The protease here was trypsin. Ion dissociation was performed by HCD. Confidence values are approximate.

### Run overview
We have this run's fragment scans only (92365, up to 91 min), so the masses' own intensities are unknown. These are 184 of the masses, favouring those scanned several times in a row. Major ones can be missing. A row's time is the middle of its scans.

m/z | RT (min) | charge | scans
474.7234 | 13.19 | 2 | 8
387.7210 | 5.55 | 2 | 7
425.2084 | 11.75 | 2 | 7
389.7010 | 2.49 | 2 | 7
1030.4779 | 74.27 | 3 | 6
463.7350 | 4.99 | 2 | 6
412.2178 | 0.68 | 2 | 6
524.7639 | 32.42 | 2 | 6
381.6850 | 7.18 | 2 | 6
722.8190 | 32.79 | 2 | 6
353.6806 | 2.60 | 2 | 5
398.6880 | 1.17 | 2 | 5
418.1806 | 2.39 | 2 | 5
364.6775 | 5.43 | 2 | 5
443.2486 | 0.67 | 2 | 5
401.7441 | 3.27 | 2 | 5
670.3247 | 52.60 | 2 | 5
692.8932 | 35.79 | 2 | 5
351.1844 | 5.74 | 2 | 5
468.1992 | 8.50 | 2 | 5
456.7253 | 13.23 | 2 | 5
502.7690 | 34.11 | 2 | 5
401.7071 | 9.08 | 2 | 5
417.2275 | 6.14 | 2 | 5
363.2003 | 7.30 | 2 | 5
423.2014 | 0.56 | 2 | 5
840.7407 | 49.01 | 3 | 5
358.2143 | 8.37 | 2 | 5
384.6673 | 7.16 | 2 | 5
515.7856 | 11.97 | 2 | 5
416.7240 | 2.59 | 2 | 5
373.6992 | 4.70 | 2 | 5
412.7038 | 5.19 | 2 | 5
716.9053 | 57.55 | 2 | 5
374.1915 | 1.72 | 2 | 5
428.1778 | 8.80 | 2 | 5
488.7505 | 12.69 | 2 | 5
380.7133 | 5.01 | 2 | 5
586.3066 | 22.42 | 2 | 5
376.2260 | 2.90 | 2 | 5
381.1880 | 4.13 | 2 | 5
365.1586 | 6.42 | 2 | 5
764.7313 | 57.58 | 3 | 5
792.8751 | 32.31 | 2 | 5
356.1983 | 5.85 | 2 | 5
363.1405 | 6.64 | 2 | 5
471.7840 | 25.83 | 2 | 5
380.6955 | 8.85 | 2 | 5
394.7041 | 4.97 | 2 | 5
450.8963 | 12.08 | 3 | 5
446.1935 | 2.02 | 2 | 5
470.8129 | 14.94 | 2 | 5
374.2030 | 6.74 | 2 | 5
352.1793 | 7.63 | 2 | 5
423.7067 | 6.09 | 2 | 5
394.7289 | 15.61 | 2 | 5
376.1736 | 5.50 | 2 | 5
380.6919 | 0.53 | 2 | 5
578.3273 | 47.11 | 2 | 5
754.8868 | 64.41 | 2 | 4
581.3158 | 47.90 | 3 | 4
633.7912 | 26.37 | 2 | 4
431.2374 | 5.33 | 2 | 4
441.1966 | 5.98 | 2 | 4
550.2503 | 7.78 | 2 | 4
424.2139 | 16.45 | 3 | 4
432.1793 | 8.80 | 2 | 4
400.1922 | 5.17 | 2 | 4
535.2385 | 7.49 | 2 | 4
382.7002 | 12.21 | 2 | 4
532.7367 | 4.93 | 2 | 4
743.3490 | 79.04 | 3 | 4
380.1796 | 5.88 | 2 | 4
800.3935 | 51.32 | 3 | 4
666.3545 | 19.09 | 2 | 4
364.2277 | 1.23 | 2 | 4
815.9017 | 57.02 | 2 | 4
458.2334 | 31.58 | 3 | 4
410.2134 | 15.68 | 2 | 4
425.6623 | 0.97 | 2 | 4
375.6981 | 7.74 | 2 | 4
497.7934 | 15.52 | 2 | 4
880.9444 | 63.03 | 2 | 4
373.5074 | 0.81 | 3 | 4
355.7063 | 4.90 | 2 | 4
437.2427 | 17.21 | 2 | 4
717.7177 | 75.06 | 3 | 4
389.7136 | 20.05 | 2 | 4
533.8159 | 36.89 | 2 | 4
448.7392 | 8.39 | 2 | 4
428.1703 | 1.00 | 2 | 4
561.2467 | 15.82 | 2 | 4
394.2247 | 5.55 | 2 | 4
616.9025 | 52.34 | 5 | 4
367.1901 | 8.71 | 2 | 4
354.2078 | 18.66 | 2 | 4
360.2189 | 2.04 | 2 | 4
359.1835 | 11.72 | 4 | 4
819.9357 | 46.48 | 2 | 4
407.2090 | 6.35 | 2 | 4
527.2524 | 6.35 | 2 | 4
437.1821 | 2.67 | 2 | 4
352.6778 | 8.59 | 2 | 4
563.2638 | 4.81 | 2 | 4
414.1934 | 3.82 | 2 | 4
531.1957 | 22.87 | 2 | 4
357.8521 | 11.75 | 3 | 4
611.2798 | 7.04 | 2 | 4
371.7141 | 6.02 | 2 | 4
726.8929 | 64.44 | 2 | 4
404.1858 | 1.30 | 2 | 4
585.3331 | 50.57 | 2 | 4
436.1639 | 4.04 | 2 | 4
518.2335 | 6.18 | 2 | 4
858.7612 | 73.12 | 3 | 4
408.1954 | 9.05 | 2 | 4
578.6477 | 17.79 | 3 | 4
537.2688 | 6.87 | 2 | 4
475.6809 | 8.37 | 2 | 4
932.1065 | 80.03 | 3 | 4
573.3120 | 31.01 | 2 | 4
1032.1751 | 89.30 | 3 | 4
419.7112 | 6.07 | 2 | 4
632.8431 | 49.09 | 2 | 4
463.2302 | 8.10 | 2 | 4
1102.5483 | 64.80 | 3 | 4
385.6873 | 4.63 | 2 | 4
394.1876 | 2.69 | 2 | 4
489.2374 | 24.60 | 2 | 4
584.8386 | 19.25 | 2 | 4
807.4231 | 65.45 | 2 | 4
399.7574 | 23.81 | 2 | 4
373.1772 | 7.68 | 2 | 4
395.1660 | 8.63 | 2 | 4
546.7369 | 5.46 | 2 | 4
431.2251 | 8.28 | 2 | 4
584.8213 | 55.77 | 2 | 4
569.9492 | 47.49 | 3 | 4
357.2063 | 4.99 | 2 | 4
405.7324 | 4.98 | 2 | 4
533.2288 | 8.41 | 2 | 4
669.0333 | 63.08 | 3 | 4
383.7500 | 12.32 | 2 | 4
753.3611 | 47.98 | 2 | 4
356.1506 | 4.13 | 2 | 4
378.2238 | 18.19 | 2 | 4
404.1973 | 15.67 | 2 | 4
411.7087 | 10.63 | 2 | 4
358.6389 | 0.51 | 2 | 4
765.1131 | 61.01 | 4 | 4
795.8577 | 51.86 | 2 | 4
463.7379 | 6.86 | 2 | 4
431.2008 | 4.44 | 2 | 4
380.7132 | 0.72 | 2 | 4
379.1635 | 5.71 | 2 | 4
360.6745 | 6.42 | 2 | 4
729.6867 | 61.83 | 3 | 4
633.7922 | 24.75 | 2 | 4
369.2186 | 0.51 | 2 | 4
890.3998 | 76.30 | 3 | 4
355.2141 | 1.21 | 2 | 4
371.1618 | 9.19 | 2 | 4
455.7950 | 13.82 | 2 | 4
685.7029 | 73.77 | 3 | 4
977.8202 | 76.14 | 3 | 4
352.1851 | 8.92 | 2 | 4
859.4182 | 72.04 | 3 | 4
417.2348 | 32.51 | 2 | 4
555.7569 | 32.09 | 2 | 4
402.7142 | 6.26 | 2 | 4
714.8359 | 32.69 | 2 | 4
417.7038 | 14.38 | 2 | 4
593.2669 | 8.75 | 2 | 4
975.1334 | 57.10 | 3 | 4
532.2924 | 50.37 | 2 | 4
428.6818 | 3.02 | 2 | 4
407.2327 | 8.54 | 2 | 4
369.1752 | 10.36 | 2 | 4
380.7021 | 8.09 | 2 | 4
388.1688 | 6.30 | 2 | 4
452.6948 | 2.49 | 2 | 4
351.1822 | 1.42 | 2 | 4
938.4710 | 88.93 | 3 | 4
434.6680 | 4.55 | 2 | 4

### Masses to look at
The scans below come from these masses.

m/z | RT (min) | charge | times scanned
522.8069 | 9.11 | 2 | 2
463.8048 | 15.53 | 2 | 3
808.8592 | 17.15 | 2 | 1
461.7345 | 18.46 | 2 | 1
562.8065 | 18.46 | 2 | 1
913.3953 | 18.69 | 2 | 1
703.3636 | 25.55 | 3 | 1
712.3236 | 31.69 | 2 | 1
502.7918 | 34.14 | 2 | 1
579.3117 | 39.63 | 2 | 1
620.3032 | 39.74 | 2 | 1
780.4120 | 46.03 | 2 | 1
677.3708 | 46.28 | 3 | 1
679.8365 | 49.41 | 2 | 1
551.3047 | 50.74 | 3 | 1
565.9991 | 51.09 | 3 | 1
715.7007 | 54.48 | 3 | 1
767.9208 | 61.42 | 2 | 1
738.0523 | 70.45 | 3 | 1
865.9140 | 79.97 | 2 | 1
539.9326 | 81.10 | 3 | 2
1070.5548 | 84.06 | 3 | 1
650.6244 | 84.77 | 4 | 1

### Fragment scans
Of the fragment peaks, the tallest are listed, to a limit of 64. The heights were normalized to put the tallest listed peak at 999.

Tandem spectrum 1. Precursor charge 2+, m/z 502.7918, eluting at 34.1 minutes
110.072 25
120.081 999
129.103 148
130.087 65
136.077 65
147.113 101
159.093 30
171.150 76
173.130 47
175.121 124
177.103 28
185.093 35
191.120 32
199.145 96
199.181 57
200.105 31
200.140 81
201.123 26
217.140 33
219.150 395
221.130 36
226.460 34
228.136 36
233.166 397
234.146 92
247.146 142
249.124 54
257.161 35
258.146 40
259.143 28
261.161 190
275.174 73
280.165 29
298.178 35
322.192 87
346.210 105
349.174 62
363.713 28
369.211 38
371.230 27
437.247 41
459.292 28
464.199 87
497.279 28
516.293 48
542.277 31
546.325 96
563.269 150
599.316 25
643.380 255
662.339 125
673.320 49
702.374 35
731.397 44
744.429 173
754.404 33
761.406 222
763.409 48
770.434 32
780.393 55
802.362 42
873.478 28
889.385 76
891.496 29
Assignments: [(147.113, "y1"), (275.174, "y2"), (346.210, "y3"), (459.292, "y4"), (546.325, "y5"), (643.380, "y6"), (322.192, "y6^2"), (744.429, "y7"), (891.496, "y8"), (261.161, "b2"), (129.103, "y1-H2O"), (130.087, "y1-NH3"), (257.161, "y2-H2O"), (258.146, "y2-NH3"), (363.713, "y7-H2O^2"), (873.478, "y8-H2O"), (437.247, "y8-H2O^2"), (233.166, "a2"), (173.130, "internal SL-CO"), (185.093, "internal PS"), (200.105, "internal AQ"), (201.123, "internal SL"), (221.130, "internal FT-CO"), (249.124, "internal FT"), (280.165, "internal PSL-H2O"), (298.178, "internal PSL"), (369.211, "internal PSLA"), (120.081, "imm F")]
Likeliest peptide: LFTPSLAQK, probability 0.99

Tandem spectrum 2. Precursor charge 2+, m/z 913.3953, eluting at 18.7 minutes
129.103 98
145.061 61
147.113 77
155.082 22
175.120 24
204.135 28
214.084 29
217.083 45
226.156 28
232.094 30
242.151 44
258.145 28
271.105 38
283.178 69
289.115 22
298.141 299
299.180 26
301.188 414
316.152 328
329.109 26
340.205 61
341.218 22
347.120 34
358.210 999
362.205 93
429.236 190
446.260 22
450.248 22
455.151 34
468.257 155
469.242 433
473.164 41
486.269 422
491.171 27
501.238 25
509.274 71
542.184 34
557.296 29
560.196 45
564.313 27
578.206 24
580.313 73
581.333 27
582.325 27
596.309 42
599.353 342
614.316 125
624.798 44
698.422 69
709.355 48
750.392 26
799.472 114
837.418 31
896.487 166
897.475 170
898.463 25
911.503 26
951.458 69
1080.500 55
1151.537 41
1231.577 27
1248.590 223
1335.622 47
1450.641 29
Assignments: [(147.113, "y1"), (362.205, "y3"), (509.274, "y4"), (580.313, "y5"), (709.355, "y6"), (837.418, "y7"), (951.458, "y8"), (1080.500, "y9"), (1151.537, "y10"), (1248.590, "y11"), (624.798, "y11^2"), (1335.622, "y12"), (1450.641, "y13"), (145.061, "b2"), (232.094, "b3"), (289.115, "b4"), (491.171, "b6"), (578.206, "b7"), (129.103, "y1-H2O"), (258.145, "y2-NH3"), (214.084, "b3-H2O"), (271.105, "b4-H2O"), (473.164, "b6-H2O"), (560.196, "b7-H2O")]
Likeliest peptide: SGSGSDSPAENQEAFSQK, probability 0.99

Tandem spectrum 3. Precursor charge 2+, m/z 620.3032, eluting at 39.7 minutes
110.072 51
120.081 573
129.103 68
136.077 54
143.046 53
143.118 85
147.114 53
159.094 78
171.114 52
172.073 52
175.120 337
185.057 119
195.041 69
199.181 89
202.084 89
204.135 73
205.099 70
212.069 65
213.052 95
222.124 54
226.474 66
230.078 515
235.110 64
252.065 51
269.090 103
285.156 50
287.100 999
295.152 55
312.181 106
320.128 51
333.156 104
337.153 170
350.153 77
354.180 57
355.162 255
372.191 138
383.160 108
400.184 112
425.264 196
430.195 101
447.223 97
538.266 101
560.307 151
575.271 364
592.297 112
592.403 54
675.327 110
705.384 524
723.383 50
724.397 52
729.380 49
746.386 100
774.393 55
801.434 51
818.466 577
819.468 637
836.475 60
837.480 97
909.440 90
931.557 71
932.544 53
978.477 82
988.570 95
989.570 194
Assignments: [(147.114, "y1"), (204.135, "y2"), (447.223, "y4"), (575.271, "y5"), (129.103, "y1-H2O"), (430.195, "y4-NH3"), (136.077, "imm Y")]
Likeliest peptide: KEYMLQQDGK, probability 0.25; else KDSNEKGNYGK, probability 0.05; else other, probability 0.70
The evidence is split between these peptides.

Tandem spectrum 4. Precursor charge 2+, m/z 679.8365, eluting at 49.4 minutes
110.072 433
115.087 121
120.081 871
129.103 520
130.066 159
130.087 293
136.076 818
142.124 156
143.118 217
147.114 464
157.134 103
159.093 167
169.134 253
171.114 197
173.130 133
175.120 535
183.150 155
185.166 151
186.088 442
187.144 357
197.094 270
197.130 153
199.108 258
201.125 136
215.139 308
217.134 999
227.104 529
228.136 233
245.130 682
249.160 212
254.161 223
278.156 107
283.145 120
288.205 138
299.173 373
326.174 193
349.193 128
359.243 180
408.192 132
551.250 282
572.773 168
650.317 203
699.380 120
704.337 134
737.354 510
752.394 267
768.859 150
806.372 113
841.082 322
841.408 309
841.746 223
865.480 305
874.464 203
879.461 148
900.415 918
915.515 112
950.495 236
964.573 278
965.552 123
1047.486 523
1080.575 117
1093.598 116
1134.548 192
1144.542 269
Assignments: [(147.114, "y1"), (278.156, "y2"), (349.193, "y3"), (551.250, "y5"), (650.317, "y6"), (737.354, "y7"), (900.415, "y8"), (1047.486, "y9"), (1144.542, "y10"), (572.773, "y10^2"), (215.139, "b2"), (129.103, "y1-H2O"), (130.087, "y1-NH3"), (197.130, "b2-H2O"), (187.144, "a2"), (408.192, "internal PFY"), (120.081, "imm F"), (136.076, "imm Y")]
Likeliest peptide: LTPFYSVSDAMK, probability 0.99

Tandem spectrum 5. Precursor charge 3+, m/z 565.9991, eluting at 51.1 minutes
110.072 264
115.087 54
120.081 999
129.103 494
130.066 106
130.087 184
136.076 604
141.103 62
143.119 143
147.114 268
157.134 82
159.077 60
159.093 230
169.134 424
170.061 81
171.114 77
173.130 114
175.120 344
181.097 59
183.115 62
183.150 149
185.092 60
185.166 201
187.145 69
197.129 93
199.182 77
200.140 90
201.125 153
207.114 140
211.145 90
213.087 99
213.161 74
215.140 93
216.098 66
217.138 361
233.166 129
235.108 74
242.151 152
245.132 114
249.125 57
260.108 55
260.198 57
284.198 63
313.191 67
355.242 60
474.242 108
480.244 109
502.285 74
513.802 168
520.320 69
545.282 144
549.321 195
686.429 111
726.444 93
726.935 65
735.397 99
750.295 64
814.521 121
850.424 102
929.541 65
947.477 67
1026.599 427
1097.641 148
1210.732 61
Assignments: [(175.120, "y1"), (686.429, "y6"), (814.521, "y7"), (929.541, "y8"), (1026.599, "y9"), (513.802, "y9^2"), (1097.641, "y10"), (549.321, "y10^2"), (1210.732, "y11"), (726.444, "y14^2"), (245.132, "b2"), (217.138, "a2"), (242.151, "internal AGL"), (260.108, "internal MAG"), (284.198, "internal GLL")]
Likeliest peptide: IMAGLLAPDKGEVLIR, probability 0.99

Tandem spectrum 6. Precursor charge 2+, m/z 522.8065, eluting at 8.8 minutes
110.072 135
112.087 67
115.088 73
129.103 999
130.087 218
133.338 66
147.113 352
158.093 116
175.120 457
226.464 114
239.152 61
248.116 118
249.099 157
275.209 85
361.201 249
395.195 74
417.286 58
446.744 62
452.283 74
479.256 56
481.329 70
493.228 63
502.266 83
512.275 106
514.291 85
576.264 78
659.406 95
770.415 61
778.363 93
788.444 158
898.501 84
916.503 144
Assignments: [(147.113, "y1"), (275.209, "y2"), (417.286, "y4"), (659.406, "y6"), (788.444, "y7"), (916.503, "y8"), (770.415, "b7"), (898.501, "b8"), (129.103, "y1-H2O"), (130.087, "y1-NH3"), (239.152, "b2-H2O"), (514.291, "prec-NH3^2")]
Likeliest peptide: KQELEAAKK, probability 0.99

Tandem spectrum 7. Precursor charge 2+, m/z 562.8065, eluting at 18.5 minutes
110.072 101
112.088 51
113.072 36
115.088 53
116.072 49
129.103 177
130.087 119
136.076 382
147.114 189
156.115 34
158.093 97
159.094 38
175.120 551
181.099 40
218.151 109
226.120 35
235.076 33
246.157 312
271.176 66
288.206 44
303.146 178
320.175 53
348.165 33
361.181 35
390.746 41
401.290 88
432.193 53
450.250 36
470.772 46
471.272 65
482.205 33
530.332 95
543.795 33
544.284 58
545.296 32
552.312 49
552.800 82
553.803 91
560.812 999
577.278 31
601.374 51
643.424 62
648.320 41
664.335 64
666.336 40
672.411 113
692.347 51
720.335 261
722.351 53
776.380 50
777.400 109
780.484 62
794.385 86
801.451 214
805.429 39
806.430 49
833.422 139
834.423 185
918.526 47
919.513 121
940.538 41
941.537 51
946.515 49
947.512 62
Assignments: [(147.114, "y1"), (218.151, "y2"), (530.332, "y5"), (643.424, "y6"), (780.484, "y7"), (390.746, "y7^2"), (482.205, "b4"), (666.336, "b6"), (794.385, "b7"), (129.103, "y1-H2O"), (130.087, "y1-NH3"), (577.278, "b5-H2O"), (648.320, "b6-H2O"), (776.380, "b7-H2O"), (553.803, "prec-H2O^2"), (110.072, "imm H")]
Likeliest peptide: ESQHLAQIAK, probability 0.99

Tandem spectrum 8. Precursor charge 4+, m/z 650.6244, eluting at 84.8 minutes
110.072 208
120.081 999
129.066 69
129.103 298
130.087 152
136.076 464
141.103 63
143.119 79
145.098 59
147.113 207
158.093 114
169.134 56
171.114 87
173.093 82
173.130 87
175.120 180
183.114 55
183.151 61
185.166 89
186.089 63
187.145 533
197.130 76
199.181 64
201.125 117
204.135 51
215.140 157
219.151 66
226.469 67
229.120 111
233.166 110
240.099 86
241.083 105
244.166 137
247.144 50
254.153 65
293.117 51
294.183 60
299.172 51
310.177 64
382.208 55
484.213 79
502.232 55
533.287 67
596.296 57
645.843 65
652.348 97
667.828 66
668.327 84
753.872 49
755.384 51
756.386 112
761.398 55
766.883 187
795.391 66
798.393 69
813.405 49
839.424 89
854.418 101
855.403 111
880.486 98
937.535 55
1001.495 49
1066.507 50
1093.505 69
Assignments: [(147.113, "y1"), (244.166, "y2"), (880.486, "y14^2"), (215.140, "b2"), (129.103, "y1-H2O"), (130.087, "y1-NH3"), (197.130, "b2-H2O"), (382.208, "b4-H2O"), (187.145, "a2"), (158.093, "internal NA-CO"), (173.130, "internal SL-CO"), (183.114, "internal SL-H2O"), (186.089, "internal NA"), (201.125, "internal SL"), (299.172, "internal INA"), (110.072, "imm H"), (120.081, "imm F"), (136.076, "imm Y")]
Likeliest peptide: TINALTILHSLIRPFQYFLNPK, probability 0.60; else other, probability 0.40

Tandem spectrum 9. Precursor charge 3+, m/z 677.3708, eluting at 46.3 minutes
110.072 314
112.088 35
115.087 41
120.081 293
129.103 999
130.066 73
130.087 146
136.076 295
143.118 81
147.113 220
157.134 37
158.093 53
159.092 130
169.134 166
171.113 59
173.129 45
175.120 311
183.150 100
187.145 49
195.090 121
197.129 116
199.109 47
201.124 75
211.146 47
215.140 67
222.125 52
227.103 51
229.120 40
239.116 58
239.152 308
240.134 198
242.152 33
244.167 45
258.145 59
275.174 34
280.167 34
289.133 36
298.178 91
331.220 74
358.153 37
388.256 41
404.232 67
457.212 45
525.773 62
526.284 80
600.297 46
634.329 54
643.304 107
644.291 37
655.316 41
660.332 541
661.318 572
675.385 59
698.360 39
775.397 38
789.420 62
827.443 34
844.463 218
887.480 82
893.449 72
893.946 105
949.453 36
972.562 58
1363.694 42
Assignments: [(147.113, "y1"), (275.174, "y2"), (388.256, "y3"), (634.329, "y5"), (844.463, "y7"), (972.562, "y8"), (1363.694, "y11"), (789.420, "y13^2"), (887.480, "y15^2"), (129.103, "y1-H2O"), (130.087, "y1-NH3"), (258.145, "y2-NH3"), (827.443, "y7-NH3"), (239.152, "b2-H2O"), (240.134, "b2-NH3"), (280.167, "internal PVT-H2O"), (298.178, "internal PVT"), (457.212, "internal PLMD"), (698.360, "internal PLMDLQ"), (120.081, "imm F")]
Likeliest peptide: QKPVTLDFEKPLMDLQK, probability 0.99

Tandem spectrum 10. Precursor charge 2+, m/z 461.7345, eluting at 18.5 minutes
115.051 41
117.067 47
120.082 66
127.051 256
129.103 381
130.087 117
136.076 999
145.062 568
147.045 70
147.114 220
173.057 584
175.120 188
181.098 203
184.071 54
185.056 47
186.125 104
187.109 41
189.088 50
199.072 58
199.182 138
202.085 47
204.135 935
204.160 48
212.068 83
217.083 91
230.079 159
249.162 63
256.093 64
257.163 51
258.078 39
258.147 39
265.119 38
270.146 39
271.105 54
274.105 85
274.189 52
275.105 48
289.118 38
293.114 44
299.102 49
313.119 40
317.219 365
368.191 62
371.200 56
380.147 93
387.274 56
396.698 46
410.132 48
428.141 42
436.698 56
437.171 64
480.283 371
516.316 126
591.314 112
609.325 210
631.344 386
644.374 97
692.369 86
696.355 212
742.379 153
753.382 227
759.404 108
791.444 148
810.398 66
Assignments: [(175.120, "y1"), (274.189, "y2"), (387.274, "y3"), (516.316, "y4"), (631.344, "y5"), (759.404, "y6"), (257.163, "y2-NH3"), (742.379, "y6-NH3"), (371.200, "y6-H2O^2"), (275.105, "b2-NH3"), (136.076, "imm Y")]
Likeliest peptide: YQDEIVR, probability 0.99

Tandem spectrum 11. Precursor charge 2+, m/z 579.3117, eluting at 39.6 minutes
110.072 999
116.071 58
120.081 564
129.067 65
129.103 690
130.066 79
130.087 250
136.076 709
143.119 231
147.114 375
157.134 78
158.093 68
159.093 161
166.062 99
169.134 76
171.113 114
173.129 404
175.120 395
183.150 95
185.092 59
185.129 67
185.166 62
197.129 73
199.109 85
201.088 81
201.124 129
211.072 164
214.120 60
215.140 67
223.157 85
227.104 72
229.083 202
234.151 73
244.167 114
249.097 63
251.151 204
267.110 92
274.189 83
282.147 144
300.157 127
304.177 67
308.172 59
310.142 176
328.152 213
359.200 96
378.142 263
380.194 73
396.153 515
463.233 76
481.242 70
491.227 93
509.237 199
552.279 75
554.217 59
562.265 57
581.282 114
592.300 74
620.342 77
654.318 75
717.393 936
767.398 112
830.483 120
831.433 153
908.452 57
Assignments: -
Likeliest peptide: unknown

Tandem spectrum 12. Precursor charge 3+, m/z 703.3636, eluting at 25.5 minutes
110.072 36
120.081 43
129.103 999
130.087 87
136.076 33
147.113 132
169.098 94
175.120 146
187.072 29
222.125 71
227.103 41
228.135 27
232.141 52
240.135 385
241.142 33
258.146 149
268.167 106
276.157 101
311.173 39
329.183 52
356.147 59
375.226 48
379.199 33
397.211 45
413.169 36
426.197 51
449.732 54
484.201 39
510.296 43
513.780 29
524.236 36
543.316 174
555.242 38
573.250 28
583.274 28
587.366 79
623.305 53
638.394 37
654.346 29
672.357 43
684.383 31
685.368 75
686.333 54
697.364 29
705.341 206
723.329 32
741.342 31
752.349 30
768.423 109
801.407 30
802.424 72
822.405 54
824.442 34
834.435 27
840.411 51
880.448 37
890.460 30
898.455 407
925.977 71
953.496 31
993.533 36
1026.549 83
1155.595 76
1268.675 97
Assignments: -
Likeliest peptide: no confident match

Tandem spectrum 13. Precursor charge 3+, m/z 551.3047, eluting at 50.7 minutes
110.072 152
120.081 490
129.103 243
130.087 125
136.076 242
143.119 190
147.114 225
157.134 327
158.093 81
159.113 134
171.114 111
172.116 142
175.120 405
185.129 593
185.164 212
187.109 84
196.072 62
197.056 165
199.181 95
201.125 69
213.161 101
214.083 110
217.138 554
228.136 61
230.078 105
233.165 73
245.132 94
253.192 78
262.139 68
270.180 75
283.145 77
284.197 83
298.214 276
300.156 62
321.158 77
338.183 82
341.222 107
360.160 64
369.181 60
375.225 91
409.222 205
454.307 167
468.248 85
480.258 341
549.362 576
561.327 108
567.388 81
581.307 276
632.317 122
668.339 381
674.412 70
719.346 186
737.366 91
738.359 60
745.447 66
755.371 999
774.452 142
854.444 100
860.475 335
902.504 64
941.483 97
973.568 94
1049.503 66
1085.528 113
Assignments: [(175.120, "y1"), (338.183, "y2"), (409.222, "y3"), (480.258, "y4"), (581.307, "y5"), (668.339, "y6"), (755.371, "y7"), (854.444, "y8"), (1085.528, "y11"), (185.129, "b2"), (298.214, "b3"), (454.307, "b5"), (567.388, "b6"), (158.093, "y1-NH3"), (321.158, "y2-NH3"), (737.366, "y7-H2O"), (369.181, "y7-H2O^2"), (157.134, "a2"), (143.119, "internal GL-CO"), (159.113, "internal SV-CO"), (171.114, "internal GL"), (185.164, "internal LV-CO"), (187.109, "internal SV"), (213.161, "internal LV"), (228.136, "internal GLG"), (270.180, "internal LVG"), (284.197, "internal ALV"), (341.222, "internal ALVG"), (136.076, "imm Y")]
Likeliest peptide: IALVGLGSSVSSTAAYR, probability 0.99

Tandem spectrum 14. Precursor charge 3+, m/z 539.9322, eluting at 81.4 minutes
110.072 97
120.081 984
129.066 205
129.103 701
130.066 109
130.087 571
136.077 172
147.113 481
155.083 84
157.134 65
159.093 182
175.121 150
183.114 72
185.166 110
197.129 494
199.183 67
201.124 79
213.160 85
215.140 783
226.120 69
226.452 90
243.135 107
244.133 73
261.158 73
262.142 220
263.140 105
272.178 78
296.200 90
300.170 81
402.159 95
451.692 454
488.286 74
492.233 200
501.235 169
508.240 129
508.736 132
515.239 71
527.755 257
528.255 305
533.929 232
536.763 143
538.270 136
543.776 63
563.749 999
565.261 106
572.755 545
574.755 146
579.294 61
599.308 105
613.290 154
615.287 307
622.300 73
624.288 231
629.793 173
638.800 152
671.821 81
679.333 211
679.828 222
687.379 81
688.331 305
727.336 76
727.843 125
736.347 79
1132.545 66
Assignments: -
Likeliest peptide: no peptide assigned

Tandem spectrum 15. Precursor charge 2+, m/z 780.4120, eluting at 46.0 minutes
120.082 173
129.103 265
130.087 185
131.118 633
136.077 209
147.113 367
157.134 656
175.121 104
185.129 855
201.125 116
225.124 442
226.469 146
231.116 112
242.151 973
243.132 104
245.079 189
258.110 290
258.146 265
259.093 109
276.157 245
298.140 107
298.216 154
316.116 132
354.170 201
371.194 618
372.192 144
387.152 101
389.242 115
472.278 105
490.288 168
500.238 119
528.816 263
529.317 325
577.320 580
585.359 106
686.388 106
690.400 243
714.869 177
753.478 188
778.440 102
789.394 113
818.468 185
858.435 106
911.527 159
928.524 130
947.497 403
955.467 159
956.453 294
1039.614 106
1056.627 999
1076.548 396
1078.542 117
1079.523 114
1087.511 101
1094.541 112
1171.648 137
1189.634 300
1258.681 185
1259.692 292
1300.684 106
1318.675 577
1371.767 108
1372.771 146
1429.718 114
Assignments: [(147.113, "y1"), (276.157, "y2"), (389.242, "y3"), (490.288, "y4"), (577.320, "y5"), (690.400, "y6"), (818.468, "y7"), (947.497, "y8"), (1076.548, "y9"), (1189.634, "y10"), (1318.675, "y11"), (242.151, "b2"), (371.194, "b3"), (129.103, "y1-H2O"), (130.087, "y1-NH3"), (258.146, "y2-H2O"), (472.278, "y4-H2O"), (1429.718, "y12-NH3"), (714.869, "y12-H2O^2"), (225.124, "b2-NH3"), (354.170, "b3-NH3"), (201.125, "internal IS"), (258.110, "internal QE"), (259.093, "internal EE"), (387.152, "internal EEQ"), (500.238, "internal QELE")]
Likeliest peptide: IQELEEQISTLEK, probability 0.99

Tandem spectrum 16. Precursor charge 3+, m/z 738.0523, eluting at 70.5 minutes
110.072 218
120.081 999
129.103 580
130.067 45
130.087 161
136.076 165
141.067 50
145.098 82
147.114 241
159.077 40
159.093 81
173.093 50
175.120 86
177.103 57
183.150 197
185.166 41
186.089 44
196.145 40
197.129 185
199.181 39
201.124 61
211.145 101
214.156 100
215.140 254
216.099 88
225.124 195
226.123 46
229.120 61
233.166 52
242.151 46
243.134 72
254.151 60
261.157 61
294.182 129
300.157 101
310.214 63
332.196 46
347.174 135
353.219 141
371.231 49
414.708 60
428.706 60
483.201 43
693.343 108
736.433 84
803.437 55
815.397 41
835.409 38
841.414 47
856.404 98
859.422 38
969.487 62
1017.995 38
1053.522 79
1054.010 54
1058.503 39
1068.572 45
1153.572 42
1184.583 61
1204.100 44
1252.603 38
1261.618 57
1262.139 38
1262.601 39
Assignments: [(147.114, "y1"), (261.157, "y2"), (332.196, "y3"), (803.437, "y8"), (1068.572, "y10"), (815.397, "y15^2"), (242.151, "b2"), (129.103, "y1-H2O"), (130.087, "y1-NH3"), (225.124, "b2-NH3"), (214.156, "a2"), (300.157, "internal DLA"), (110.072, "imm H"), (120.081, "imm F")]
Likeliest peptide: QLLDLDDLAFHQGGLLMANK, probability 0.90

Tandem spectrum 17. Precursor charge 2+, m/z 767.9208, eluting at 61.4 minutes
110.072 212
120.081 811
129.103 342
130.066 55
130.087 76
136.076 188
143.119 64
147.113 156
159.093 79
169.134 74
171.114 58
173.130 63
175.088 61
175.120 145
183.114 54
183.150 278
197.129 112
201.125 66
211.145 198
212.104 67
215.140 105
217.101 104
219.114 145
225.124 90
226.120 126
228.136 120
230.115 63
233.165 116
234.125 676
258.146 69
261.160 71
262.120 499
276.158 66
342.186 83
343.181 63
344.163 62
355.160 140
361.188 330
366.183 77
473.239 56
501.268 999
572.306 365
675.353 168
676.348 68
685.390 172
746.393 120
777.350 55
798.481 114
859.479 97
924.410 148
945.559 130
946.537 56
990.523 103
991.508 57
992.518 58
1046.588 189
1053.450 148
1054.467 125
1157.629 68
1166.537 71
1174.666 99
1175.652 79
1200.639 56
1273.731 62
Assignments: [(147.113, "y1"), (276.158, "y2"), (501.268, "y4"), (572.306, "y5"), (685.390, "y6"), (798.481, "y7"), (945.559, "y8"), (1046.588, "y9"), (1174.666, "y10"), (1273.731, "y11"), (262.120, "b2"), (361.188, "b3"), (129.103, "y1-H2O"), (130.087, "y1-NH3"), (258.146, "y2-H2O"), (1157.629, "y10-NH3"), (343.181, "b3-H2O"), (344.163, "b3-NH3"), (234.125, "a2"), (212.104, "internal QT-H2O"), (226.120, "internal PQ"), (228.136, "internal VQ"), (230.115, "internal QT"), (233.165, "internal FL-CO"), (261.160, "internal FL"), (355.160, "internal PQE"), (120.081, "imm F")]
Likeliest peptide: NFVQTFLLAPQEK, probability 0.90

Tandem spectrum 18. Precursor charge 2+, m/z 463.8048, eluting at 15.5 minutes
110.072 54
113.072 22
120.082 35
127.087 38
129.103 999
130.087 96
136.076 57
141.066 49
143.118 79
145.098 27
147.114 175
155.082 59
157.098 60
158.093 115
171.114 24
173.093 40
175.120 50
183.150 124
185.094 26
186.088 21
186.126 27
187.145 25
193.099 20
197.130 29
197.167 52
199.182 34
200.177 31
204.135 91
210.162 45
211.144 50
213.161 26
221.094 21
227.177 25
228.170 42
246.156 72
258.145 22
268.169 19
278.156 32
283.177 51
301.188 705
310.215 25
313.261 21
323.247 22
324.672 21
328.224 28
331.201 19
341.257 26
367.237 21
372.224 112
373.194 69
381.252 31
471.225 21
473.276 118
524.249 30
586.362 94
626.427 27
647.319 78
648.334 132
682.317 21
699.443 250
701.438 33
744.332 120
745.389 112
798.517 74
Assignments: [(147.114, "y1"), (204.135, "y2"), (301.188, "y3"), (372.224, "y4"), (473.276, "y5"), (586.362, "y6"), (699.443, "y7"), (798.517, "y8"), (228.170, "b2"), (341.257, "b3"), (626.427, "b6"), (129.103, "y1-H2O"), (130.087, "y1-NH3"), (186.126, "y2-H2O"), (283.177, "y3-H2O"), (210.162, "b2-H2O"), (211.144, "b2-NH3"), (323.247, "b3-H2O"), (200.177, "a2"), (313.261, "a3"), (310.215, "internal LIT-H2O"), (328.224, "internal LIT")]
Likeliest peptide: KVLITAPGK, probability 0.99

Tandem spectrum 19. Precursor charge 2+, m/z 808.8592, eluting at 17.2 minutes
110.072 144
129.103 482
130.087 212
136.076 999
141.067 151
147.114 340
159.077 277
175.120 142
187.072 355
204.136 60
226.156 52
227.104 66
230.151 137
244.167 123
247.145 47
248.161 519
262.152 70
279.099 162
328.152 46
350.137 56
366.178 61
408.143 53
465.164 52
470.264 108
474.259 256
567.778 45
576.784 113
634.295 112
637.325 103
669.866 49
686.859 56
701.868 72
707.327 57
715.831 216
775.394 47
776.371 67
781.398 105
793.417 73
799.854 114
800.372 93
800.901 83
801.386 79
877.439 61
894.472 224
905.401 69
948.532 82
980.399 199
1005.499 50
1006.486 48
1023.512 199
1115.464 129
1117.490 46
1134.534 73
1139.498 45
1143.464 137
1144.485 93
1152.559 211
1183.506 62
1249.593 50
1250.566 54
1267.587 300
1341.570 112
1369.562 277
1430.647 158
Assignments: [(147.114, "y1"), (248.161, "y2"), (474.259, "y4"), (637.325, "y5"), (793.417, "y6"), (894.472, "y7"), (1023.512, "y8"), (1152.559, "y9"), (576.784, "y9^2"), (1267.587, "y10"), (634.295, "y10^2"), (1430.647, "y11"), (715.831, "y11^2"), (187.072, "b2"), (350.137, "b3"), (465.164, "b4"), (980.399, "b8"), (1143.464, "b9"), (1369.562, "b11"), (129.103, "y1-H2O"), (130.087, "y1-NH3"), (230.151, "y2-H2O"), (877.439, "y7-NH3"), (1005.499, "y8-H2O"), (1006.486, "y8-NH3"), (567.778, "y9-H2O^2"), (1250.566, "y10-NH3"), (159.077, "a2"), (1115.464, "a9"), (1341.570, "a11"), (799.854, "prec-H2O^2"), (227.104, "internal PE"), (279.099, "internal YD"), (328.152, "internal PET"), (408.143, "internal EYD"), (136.076, "imm Y")]
Likeliest peptide: GEYDEETRYPETK, probability 0.99

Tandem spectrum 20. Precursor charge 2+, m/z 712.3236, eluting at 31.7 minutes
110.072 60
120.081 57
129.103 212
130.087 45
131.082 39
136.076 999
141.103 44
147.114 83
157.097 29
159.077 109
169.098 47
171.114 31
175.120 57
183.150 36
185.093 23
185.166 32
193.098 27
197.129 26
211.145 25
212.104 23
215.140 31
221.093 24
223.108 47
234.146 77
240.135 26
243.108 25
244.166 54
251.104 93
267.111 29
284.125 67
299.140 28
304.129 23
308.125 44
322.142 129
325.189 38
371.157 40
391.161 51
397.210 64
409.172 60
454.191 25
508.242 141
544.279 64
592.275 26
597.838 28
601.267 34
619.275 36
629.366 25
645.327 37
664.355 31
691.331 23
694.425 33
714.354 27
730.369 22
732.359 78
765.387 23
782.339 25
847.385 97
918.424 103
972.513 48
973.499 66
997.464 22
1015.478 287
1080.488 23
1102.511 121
Assignments: [(147.114, "y1"), (234.146, "y2"), (397.210, "y3"), (544.279, "y4"), (645.327, "y5"), (732.359, "y6"), (847.385, "y7"), (918.424, "y8"), (1015.478, "y9"), (508.242, "y9^2"), (1102.511, "y10"), (159.077, "b2"), (322.142, "b3"), (409.172, "b4"), (129.103, "y1-H2O"), (130.087, "y1-NH3"), (714.354, "y6-H2O"), (997.464, "y9-H2O"), (304.129, "b3-H2O"), (391.161, "b4-H2O"), (131.082, "a2"), (141.103, "internal PA-CO"), (157.097, "internal SP-CO"), (169.098, "internal PA"), (185.093, "internal SP"), (193.098, "internal GY-CO"), (221.093, "internal GY"), (223.108, "internal YS-CO"), (251.104, "internal YS"), (284.125, "internal PAD"), (308.125, "internal GYS"), (371.157, "internal SPAD"), (619.275, "internal PADSTF"), (120.081, "imm F"), (136.076, "imm Y")]
Likeliest peptide: TGYSPADSTFYSK, probability 0.99

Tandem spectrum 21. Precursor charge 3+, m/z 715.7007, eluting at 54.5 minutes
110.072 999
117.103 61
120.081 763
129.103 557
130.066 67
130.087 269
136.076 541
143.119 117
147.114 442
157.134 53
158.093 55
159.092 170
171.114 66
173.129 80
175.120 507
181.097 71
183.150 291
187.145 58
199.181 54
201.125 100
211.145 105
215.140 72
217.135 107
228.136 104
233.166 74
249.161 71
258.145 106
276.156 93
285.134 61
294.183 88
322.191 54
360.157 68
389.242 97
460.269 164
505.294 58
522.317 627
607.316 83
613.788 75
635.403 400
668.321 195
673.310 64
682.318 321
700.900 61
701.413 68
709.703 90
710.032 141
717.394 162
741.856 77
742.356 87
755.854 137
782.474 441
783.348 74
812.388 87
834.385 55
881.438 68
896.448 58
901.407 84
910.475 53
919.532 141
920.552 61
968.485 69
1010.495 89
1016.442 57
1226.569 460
Assignments: [(175.120, "y1"), (522.317, "y4"), (635.403, "y5"), (782.474, "y6"), (919.532, "y7"), (460.269, "y7^2"), (910.475, "y15^2"), (607.316, "y15^3"), (211.145, "b2"), (896.448, "b8"), (1010.495, "b9"), (1226.569, "b11"), (613.788, "b11^2"), (682.318, "b12^2"), (755.854, "b13^2"), (812.388, "b14^2"), (158.093, "y1-NH3"), (505.294, "y4-NH3"), (673.310, "b12-H2O^2"), (183.150, "a2"), (709.703, "prec-H2O^3"), (710.032, "prec-NH3^3"), (228.136, "internal IN"), (285.134, "internal HF"), (110.072, "imm H"), (120.081, "imm F")]
Likeliest peptide: PIDERGDINTDHFLPIHR, probability 0.99

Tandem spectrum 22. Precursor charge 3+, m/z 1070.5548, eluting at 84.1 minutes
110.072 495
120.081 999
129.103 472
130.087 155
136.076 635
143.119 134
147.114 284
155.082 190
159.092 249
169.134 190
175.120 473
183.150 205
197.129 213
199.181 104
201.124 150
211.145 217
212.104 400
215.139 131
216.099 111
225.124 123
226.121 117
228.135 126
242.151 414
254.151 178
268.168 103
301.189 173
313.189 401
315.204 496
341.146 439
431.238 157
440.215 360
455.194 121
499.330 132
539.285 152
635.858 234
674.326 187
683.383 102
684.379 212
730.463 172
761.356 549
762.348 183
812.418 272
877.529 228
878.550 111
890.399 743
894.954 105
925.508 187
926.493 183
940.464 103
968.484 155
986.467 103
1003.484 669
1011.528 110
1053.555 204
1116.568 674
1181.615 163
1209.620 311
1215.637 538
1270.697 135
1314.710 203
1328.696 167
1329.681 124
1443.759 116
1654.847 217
Assignments: [(175.120, "y1"), (431.238, "y3"), (674.326, "y5"), (761.356, "y6"), (890.399, "y7"), (1003.484, "y8"), (1116.568, "y9"), (1215.637, "y10"), (1314.710, "y11"), (1443.759, "y12"), (1654.847, "y14"), (242.151, "b2"), (313.189, "b3"), (812.418, "b7"), (925.508, "b8"), (1053.555, "b9"), (1181.615, "b10"), (1328.696, "b11"), (986.467, "y8-NH3"), (225.124, "b2-NH3"), (212.104, "internal NP"), (228.135, "internal LN"), (341.146, "internal PNE"), (440.215, "internal PNEV"), (455.194, "internal NPNE"), (539.285, "internal PNEVV"), (120.081, "imm F")]
Likeliest peptide: IQAIQEELQQFLNPNEVVLLESNEQQR, probability 0.99

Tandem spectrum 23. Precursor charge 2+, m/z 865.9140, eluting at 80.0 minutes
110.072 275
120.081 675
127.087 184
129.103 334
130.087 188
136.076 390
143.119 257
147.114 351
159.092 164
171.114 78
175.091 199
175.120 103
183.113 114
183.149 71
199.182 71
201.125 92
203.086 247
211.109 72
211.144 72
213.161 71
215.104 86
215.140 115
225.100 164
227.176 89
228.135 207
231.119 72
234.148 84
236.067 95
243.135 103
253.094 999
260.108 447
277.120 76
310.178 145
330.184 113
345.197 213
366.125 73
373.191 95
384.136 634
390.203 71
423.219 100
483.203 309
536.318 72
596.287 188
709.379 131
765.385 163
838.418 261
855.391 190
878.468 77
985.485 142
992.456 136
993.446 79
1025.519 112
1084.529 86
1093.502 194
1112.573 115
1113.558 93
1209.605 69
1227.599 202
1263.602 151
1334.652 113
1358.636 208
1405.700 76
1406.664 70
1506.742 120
Assignments: [(147.114, "y1"), (423.219, "y3"), (536.318, "y4"), (765.385, "y6"), (878.468, "y7"), (1025.519, "y8"), (1112.573, "y9"), (203.086, "b2"), (260.108, "b3"), (373.191, "b4"), (129.103, "y1-H2O"), (130.087, "y1-NH3"), (1209.605, "y10-NH3"), (175.091, "a2"), (345.197, "a4"), (390.203, "internal IFE"), (120.081, "imm F")]
Likeliest peptide: AMGIMNSFINDIFEK selected as M+1, probability 0.90

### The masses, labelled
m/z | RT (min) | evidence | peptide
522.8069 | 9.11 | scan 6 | KQELEAAKK
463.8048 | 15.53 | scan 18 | KVLITAPGK
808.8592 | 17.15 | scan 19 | GEYDEETRYPETK
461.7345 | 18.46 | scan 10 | YQDEIVR
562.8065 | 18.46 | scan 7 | ESQHLAQIAK
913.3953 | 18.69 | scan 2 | SGSGSDSPAENQEAFSQK
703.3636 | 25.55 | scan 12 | unassigned
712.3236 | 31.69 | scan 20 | TGYSPADSTFYSK
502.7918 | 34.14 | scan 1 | LFTPSLAQK
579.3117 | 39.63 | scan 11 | unassigned
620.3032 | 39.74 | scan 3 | KEYMLQQDGK (only a guess)
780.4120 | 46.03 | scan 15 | IQELEEQISTLEK
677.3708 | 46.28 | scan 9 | QKPVTLDFEKPLMDLQK
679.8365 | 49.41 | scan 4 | LTPFYSVSDAMK
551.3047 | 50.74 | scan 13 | IALVGLGSSVSSTAAYR
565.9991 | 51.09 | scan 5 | IMAGLLAPDKGEVLIR
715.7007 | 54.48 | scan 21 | PIDERGDINTDHFLPIHR
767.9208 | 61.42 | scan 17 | NFVQTFLLAPQEK
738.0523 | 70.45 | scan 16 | QLLDLDDLAFHQGGLLMANK
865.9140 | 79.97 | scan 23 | AMGIMNSFINDIFEK selected as M+1
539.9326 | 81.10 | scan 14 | unassigned
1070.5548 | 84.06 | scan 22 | IQAIQEELQQFLNPNEVVLLESNEQQR
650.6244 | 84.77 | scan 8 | TINALTILHSLIRPFQYFLNPK (uncertain)